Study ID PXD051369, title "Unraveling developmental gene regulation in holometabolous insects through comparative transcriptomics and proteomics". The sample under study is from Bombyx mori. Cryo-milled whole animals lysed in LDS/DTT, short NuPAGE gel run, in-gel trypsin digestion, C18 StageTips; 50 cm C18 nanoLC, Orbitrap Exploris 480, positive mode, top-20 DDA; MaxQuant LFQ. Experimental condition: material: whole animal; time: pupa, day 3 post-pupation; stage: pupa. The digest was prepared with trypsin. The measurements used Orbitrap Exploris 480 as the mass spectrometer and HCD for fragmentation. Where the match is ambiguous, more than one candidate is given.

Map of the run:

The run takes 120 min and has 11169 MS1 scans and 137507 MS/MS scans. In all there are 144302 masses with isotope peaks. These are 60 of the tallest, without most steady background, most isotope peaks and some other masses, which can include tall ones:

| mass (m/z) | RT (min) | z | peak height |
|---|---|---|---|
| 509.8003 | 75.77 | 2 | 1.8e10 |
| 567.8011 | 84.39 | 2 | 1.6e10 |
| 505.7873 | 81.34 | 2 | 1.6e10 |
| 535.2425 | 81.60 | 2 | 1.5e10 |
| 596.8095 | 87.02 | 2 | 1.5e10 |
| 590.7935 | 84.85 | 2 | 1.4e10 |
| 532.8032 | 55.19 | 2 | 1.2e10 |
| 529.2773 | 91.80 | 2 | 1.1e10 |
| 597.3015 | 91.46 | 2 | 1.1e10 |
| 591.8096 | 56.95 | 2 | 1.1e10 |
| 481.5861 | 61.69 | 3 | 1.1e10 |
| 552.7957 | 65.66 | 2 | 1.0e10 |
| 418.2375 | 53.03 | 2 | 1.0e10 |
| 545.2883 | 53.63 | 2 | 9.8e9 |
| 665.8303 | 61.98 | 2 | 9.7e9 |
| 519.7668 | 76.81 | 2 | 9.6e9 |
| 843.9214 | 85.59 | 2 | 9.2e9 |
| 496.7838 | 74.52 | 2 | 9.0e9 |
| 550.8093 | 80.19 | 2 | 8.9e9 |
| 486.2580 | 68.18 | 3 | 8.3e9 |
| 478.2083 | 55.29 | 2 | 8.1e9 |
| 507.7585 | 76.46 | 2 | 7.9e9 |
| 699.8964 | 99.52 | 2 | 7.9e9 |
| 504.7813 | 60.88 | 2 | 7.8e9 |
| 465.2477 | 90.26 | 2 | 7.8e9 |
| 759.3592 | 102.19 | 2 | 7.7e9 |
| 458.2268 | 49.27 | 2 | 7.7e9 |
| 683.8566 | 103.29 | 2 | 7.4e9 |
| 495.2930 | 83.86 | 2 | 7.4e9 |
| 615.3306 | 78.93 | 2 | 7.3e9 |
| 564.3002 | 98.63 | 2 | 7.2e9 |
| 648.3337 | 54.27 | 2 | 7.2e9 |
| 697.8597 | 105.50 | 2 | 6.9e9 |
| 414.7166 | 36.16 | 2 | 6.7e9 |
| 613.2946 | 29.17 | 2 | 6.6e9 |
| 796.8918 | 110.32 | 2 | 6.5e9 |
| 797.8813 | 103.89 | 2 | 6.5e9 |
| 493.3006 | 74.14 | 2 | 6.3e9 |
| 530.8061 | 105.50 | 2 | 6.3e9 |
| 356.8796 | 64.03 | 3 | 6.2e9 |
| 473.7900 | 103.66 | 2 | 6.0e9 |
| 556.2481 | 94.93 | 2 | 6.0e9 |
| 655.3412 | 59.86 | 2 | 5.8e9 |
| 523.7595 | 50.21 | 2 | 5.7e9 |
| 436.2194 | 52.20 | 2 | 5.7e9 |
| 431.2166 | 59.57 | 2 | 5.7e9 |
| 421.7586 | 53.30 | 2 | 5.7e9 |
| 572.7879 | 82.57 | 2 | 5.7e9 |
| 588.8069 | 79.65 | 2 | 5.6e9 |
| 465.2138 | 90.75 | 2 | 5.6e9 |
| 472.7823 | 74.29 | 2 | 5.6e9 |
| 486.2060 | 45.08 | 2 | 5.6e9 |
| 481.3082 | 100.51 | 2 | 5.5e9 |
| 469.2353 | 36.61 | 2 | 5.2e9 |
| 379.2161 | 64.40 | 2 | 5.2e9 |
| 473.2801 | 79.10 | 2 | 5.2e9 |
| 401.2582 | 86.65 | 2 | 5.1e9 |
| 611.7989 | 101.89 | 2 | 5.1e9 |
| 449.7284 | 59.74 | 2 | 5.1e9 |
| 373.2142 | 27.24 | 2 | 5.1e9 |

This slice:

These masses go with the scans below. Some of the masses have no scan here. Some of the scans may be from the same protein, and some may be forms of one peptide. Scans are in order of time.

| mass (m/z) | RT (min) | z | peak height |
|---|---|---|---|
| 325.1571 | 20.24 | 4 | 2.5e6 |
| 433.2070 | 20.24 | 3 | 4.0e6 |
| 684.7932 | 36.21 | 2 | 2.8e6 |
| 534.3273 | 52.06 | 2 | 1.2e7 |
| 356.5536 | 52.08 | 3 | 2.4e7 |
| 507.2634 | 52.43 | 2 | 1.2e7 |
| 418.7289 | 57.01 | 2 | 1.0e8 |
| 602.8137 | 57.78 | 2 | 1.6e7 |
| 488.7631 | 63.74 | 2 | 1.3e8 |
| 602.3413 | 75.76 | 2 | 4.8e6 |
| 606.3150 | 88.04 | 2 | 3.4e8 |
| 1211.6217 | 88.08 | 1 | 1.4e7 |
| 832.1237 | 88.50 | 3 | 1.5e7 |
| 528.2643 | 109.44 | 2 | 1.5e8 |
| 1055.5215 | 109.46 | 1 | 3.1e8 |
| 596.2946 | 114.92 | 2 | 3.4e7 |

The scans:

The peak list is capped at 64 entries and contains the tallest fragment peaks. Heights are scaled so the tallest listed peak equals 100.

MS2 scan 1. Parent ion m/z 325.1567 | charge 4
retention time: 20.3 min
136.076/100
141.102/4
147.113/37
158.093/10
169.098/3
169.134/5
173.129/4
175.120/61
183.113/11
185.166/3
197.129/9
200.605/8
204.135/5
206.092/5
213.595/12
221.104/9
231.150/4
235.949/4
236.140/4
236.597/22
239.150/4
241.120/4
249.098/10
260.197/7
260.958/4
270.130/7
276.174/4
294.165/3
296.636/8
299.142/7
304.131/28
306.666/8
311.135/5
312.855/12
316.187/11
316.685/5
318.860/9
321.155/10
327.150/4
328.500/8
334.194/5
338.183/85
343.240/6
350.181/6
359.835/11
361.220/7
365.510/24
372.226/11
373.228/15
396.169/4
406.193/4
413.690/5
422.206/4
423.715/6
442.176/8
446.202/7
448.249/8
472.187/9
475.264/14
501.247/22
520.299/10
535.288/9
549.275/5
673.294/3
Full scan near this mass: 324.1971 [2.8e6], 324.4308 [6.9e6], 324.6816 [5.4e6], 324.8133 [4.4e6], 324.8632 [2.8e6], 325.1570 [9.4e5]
Assignment: NAEHFSHNSVR, probability 99%
Peak labels: y1 = 175.12 | y4 = 475.26 | a2 = 158.09 | y8+++ = 328.50 | y5++ = 306.67 | y3 = 361.22 | y6++ = 350.18 | y7++ = 423.72

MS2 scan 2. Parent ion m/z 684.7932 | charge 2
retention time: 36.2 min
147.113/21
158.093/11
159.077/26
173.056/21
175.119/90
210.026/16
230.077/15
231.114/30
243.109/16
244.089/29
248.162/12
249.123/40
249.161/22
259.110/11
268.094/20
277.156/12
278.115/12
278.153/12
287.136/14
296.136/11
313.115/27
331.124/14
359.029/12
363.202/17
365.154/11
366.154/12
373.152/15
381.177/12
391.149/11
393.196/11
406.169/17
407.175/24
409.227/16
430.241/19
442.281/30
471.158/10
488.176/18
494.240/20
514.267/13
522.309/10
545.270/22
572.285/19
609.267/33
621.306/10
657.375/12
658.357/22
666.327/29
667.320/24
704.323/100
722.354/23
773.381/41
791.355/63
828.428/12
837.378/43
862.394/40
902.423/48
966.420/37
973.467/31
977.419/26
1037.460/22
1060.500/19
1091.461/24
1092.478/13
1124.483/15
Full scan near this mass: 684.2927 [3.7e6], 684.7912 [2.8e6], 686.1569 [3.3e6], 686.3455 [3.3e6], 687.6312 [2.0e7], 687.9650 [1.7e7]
Assignment: GDASAEDIDTAM(+15.99)R selected as M+1, probability 99%
Peak labels: y1 = 175.12 | y8-CH4SO = 902.42 | y7 = 837.38 | y7-CH4SO = 773.38 | y8 = 966.42 | y5 = 609.27 | y9-CH4SO = 973.47 | b4-H2O = 313.12 | y6 = 722.35 | y6-CH4SO = 658.36 | y5-CH4SO = 545.27 | y9 = 1037.46 | b2 = 173.06 | y4 = 494.24 | y4-CH4SO = 430.24 | y10 = 1124.48 | b4 = 331.12 | y1-NH3 = 158.09 | y3 = 393.20

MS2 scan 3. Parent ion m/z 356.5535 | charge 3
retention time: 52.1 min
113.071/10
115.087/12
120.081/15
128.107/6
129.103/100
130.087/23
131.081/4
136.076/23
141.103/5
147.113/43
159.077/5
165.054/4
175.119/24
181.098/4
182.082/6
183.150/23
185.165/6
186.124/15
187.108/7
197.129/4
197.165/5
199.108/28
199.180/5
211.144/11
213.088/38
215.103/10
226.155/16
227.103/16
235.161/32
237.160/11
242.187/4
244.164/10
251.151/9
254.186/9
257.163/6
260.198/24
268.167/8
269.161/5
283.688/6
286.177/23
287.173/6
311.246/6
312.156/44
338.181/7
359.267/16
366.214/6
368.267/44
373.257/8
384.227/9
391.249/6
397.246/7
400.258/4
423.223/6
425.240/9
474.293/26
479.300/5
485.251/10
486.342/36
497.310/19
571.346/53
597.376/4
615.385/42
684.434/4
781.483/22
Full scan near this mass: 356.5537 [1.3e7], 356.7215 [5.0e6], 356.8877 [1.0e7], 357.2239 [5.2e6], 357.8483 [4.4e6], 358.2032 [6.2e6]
Assignment: TGKPLPDVLK, probability 99%
Peak labels: y1-H2O = 129.10 | y5 = 571.35 | int. PDV = 312.16 | y1 = 147.11 | y4 = 474.29 | y2 = 260.20 | y1-NH3 = 130.09 | y5++ = 286.18 | y7 = 781.48 | b5 = 497.31 | y3 = 359.27 | int. LPDV = 425.24 | b4 = 384.23 | b3 = 287.17 | y7++ = 391.25 | b4-H2O = 366.21 | int. PLPD = 423.22 | b5-H2O = 479.30 | b2 = 159.08 | b3-H2O = 269.16 | y2-H2O = 242.19 | y6 = 684.43 | a2 = 131.08

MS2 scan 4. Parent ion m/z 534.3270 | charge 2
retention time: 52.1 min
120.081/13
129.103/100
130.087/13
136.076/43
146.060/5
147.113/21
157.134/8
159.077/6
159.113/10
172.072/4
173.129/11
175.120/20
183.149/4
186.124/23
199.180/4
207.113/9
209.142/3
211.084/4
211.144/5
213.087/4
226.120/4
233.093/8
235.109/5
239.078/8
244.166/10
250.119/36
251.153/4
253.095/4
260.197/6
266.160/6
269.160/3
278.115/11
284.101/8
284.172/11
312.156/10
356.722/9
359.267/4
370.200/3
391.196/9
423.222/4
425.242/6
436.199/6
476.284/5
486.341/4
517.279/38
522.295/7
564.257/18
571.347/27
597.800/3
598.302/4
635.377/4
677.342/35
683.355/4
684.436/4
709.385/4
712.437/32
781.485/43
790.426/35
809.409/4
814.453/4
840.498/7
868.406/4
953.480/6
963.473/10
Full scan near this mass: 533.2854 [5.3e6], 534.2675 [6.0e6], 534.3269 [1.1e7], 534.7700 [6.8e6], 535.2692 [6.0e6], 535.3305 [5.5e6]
Same neutral mass as scan 3, in a different charge state and at about the same time. Recurring here: scan 3's b2, y1, y2, y3, y5, y6 and y7.
Assignment: TGKPLPDVLK, probability 99%
Peak labels: y1-H2O = 129.10 | y7 = 781.49 | y5 = 571.35 | y1 = 147.11 | y1-NH3 = 130.09 | b2 = 159.08 | y2 = 260.20 | b7 = 709.39 | y6 = 684.44 | y3 = 359.27 | b3-H2O = 269.16

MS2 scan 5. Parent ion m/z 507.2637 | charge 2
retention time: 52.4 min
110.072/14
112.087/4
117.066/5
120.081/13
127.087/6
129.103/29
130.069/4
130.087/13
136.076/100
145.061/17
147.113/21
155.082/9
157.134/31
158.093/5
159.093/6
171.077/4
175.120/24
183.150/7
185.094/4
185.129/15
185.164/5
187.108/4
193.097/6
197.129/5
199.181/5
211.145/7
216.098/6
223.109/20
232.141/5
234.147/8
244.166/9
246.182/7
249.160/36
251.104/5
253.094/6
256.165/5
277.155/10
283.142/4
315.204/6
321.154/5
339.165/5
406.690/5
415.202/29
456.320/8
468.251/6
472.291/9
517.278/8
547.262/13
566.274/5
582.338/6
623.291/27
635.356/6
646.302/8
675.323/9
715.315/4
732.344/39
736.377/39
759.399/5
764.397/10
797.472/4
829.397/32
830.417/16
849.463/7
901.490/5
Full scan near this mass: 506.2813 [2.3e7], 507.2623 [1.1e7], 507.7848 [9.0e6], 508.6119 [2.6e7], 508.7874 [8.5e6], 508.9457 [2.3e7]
Assignment: ALPGQGWER, probability 99%
Peak labels: y6 = 732.34 | y7 = 829.40 | a2 = 157.13 | y7++ = 415.20 | y1 = 175.12 | b2 = 185.13 | y4 = 547.26 | y5 = 675.32 | immonium W = 159.09 | y1-NH3 = 158.09 | y7-NH3++ = 406.69 | y6-NH3 = 715.32 | int. PGQ = 283.14 | immonium R-NH3 = 112.09

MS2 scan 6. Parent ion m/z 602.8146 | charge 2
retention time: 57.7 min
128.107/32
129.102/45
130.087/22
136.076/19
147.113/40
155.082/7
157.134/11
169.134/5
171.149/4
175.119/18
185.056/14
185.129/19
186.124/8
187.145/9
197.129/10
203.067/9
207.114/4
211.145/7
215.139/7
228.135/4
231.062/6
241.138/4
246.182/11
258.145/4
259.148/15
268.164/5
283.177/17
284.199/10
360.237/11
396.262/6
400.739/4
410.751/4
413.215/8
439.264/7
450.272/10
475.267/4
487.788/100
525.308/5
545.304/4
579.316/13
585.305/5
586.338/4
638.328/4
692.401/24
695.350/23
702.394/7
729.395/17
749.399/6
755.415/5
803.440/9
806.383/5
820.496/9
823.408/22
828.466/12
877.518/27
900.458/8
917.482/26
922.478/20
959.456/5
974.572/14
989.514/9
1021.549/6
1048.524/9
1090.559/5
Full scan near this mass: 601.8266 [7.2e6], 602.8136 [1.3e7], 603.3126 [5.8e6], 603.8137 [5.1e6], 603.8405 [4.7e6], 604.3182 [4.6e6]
Assignment: DDPGKIEGFVK, probability 99%
Peak labels: y9++ = 487.79 | y1-H2O = 129.10 | y1 = 147.11 | y8 = 877.52 | y6 = 692.40 | y1-NH3 = 130.09 | int. PGK = 283.18 | y9 = 974.57 | y5 = 579.32 | y2 = 246.18 | y4 = 450.27 | y7 = 820.50 | a2 = 203.07 | y8++ = 439.26 | b2 = 231.06 | int. PGKI = 396.26 | b9 = 959.46 | int. PGKIE = 525.31 | y7++ = 410.75 | y10++ = 545.30
Probable second peptide in the scan: ALVVQGGYVSGR, charge 2, m/z 603.34; its peaks: y1 = 175.12 | b2 = 185.13 | b3 = 284.20 | y6 = 638.33 | y7 = 695.35 | y8 = 823.41 | y9 = 922.48 | y10 = 1021.55

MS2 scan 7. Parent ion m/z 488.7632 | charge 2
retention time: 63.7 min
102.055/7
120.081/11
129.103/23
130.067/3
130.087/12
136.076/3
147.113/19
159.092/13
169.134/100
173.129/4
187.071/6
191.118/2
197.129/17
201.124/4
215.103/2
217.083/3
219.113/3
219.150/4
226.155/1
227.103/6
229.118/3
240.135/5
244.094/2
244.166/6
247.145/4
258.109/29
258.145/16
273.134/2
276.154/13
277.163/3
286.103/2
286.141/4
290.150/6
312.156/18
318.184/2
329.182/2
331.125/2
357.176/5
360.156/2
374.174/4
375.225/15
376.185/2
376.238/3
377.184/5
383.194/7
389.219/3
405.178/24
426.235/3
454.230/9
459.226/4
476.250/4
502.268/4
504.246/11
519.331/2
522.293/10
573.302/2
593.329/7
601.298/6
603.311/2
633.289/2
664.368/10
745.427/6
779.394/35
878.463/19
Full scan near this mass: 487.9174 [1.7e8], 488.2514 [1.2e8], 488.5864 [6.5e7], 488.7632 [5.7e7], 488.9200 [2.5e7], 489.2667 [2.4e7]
Assignment: no peptide assigned

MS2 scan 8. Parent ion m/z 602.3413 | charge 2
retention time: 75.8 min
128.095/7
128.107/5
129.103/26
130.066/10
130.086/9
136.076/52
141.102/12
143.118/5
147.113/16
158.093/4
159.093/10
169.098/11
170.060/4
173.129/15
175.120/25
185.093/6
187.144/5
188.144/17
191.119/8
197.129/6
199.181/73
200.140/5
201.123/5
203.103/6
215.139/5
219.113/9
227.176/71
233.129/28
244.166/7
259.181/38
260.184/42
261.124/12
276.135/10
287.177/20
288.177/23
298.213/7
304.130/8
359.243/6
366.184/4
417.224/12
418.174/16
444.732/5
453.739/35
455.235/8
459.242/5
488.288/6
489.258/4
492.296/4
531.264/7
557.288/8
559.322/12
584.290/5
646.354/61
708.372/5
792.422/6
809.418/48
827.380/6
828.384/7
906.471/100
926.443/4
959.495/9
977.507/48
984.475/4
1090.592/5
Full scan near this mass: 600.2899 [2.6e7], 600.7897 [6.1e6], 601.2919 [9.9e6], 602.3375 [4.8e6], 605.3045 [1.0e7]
Assignment: ILAPYSAEALR, probability 99%
Peak labels: y8 = 906.47 | a2 = 199.18 | b2 = 227.18 | y6 = 646.35 | immonium Y = 136.08 | y9 = 977.51 | y7 = 809.42 | y8++ = 453.74 | int. PY-CO = 233.13 | y1 = 175.12 | int. PY = 261.12 | int. AP-CO = 141.10 | y5 = 559.32 | int. AP = 169.10 | y9-H2O = 959.50 | b3 = 298.21 | y3 = 359.24 | y4 = 488.29 | y8-H2O++ = 444.73 | y10 = 1090.59 | y1-NH3 = 158.09 | y9++ = 489.26

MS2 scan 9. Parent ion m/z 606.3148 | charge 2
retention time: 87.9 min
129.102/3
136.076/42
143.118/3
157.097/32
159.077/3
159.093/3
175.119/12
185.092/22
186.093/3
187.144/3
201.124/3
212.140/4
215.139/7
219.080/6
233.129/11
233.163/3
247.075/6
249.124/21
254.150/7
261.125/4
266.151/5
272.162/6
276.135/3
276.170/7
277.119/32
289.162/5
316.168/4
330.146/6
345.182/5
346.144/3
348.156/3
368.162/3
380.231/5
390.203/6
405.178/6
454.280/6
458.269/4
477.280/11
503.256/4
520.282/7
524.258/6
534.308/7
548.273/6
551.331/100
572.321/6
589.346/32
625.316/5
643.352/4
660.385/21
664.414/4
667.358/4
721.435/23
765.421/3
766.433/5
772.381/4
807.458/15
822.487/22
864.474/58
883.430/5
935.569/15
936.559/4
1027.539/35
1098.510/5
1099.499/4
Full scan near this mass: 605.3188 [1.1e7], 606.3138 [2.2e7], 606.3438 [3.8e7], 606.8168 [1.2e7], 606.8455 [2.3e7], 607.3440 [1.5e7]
Assignment: SPYGFAPAFVR, probability 99%
Peak labels: y8 = 864.47 | immonium Y = 136.08 | y9 = 1027.54 | y5 = 589.35 | a2 = 157.10 | b2 = 185.09 | y6 = 660.39 | y7 = 807.46 | y1 = 175.12 | int. PY-CO = 233.13 | b4 = 405.18 | b3-H2O = 330.15 | y5-NH3 = 572.32 | int. PY = 261.13 | int. FAP = 316.17 | y6-NH3 = 643.35 | int. YGF = 368.16 | b3 = 348.16 | b2 M+1 = 186.09 | int. GFA = 276.14

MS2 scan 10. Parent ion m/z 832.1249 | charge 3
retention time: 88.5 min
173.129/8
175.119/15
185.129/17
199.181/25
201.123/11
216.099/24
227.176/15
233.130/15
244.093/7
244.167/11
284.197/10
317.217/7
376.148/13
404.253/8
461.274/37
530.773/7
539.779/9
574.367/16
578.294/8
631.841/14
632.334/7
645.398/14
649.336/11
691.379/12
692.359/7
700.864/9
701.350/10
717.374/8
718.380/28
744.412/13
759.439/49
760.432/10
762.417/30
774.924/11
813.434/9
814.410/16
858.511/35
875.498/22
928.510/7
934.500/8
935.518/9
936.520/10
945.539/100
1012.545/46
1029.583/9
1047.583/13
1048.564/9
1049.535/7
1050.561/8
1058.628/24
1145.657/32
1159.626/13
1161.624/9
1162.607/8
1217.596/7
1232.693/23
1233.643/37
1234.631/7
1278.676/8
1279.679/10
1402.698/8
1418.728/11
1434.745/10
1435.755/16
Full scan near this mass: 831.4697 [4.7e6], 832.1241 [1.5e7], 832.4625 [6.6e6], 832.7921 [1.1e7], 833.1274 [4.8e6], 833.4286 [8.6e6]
Assignment: LAPEHTILATNTSSISVNAIGSGIK, probability 99%
Peak labels: y10 = 945.54 | y8 = 759.44 | y5 = 461.27 | y9 = 858.51 | y12 = 1145.66 | b7 = 762.42 | int. IL-CO = 199.18 | y11 = 1058.63 | int. TN = 216.10 | y13 = 1232.69 | b8 = 875.50 | b2 = 185.13 | y6 = 574.37 | int. IL = 227.18 | b12++ = 631.84 | y7 = 645.40 | b10 = 1047.58 | b7-H2O = 744.41 | int. PEHTIL = 691.38 | b14-H2O = 1418.73 | b6 = 649.34 | int. SI = 201.12 | y16++ = 774.92 | b10-H2O = 1029.58 | b11 = 1161.62 | int. SI-CO = 173.13 | y4 = 404.25 | int. PEHTI = 578.29 | y3 = 317.22

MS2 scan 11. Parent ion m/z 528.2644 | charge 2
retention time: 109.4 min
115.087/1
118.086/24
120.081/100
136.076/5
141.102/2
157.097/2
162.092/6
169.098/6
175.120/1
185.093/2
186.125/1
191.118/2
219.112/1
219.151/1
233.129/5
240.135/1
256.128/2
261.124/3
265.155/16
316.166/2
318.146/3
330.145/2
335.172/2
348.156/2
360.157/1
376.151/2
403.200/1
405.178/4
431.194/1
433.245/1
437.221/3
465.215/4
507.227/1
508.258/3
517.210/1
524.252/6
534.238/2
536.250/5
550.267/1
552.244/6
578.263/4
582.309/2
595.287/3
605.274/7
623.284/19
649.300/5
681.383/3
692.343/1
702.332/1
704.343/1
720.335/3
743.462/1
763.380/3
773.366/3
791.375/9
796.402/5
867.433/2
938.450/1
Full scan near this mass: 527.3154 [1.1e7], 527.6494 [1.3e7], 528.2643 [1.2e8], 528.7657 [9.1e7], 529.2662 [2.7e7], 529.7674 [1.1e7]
Compared with scan 9, the neutral mass is about 156.10 Da lighter. The peaks in common include that scan's b2, b3 and b4. Shifted by that mass: scan 9's y5 to 433.25 (y4 here).
Assignment: SPYGFAPAFV, probability 99%
Peak labels: immonium F = 120.08 | y1 = 118.09 | b6 = 623.28 | y2 = 265.16 | b8 = 791.38 | b6-H2O = 605.27 | b5 = 552.24 | a5 = 524.25 | int. AP = 169.10 | int. PYGFA = 536.25 | int. PY-CO = 233.13 | immonium Y = 136.08 | b4 = 405.18 | int. PYGF = 465.22 | int. PYG = 318.15 | a6 = 595.29 | int. PY = 261.12 | a8 = 763.38 | b7 = 720.34 | b8-H2O = 773.37 | b3-H2O = 330.15 | int. AP-CO = 141.10 | b2 = 185.09 | int. FAP = 316.17 | b3 = 348.16 | a2 = 157.10 | b5-H2O = 534.24 | int. FA-CO = 191.12 | y4 = 433.25 | int. APA = 240.14 | b7-H2O = 702.33 | a7 = 692.34 | int. FA = 219.11 | b9 = 938.45

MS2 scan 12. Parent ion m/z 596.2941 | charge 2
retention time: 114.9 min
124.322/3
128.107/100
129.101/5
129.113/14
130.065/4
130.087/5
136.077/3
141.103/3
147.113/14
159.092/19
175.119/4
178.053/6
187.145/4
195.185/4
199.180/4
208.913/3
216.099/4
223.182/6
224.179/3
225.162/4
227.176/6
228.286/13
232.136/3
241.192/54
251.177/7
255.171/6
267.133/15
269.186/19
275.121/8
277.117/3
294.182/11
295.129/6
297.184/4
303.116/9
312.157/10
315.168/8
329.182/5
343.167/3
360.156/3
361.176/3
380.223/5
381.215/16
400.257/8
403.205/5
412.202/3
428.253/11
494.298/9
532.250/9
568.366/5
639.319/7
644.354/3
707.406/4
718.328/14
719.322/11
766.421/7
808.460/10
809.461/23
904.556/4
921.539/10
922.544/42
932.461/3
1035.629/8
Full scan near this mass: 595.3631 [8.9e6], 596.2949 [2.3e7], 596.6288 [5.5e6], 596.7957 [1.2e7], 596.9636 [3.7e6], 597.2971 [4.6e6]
Assignment: no reliable match

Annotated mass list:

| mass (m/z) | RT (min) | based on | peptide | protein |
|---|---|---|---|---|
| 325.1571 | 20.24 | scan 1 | NAEHFSHNSVR | cna |
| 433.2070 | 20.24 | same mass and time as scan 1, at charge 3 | NAEHFSHNSVR | cna |
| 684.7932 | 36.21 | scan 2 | GDASAEDIDTAM(+15.99)R selected as M+1 | 3-hydroxyacyl-CoA dehydrogenase (Q1HPZ9) |
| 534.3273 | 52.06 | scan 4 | TGKPLPDVLK | cna |
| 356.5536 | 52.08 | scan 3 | TGKPLPDVLK | cna |
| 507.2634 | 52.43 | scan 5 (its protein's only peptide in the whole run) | ALPGQGWER | AB hydrolase-1 domain-containing protein (A0A8R2AJA1) (rests on one peptide) |
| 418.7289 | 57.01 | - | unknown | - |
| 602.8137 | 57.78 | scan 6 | DDPGKIEGFVK | 3-hydroxyacyl-CoA dehydrogenase (Q1HPZ9) |
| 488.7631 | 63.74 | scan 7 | unknown | - |
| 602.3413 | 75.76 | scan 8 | ILAPYSAEALR | 3-hydroxyacyl-CoA dehydrogenase (Q1HPZ9) |
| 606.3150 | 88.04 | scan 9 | SPYGFAPAFVR | BmorCPH19 |
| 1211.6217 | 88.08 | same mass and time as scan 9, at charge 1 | SPYGFAPAFVR | BmorCPH19 |
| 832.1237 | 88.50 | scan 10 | LAPEHTILATNTSSISVNAIGSGIK | 3-hydroxyacyl-CoA dehydrogenase (Q1HPZ9) |
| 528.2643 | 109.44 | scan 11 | SPYGFAPAFV | BmorCPH19 |
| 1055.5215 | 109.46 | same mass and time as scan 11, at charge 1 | SPYGFAPAFV | BmorCPH19 |
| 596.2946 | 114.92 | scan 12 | unknown | - |

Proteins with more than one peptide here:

- Scans 1, 3 and 4: 2 peptides of Serine/threonine-protein phosphatase (cna, Q95P82). These scans cover residues 36-45 and 242-252 of its 495 residues.
- Scans 2, 6, 8 and 10: 4 peptides of 3-hydroxyacyl-CoA dehydrogenase (732951, Q1HPZ9). These scans cover residues 77-87, 129-153, 214-224 and 229-241 of its 306 residues.
- Scans 9 and 11: 2 peptides of Putative cuticle protein (BmorCPH19, C0H6H5). These scans cover residues 153-163 of its 163 residues.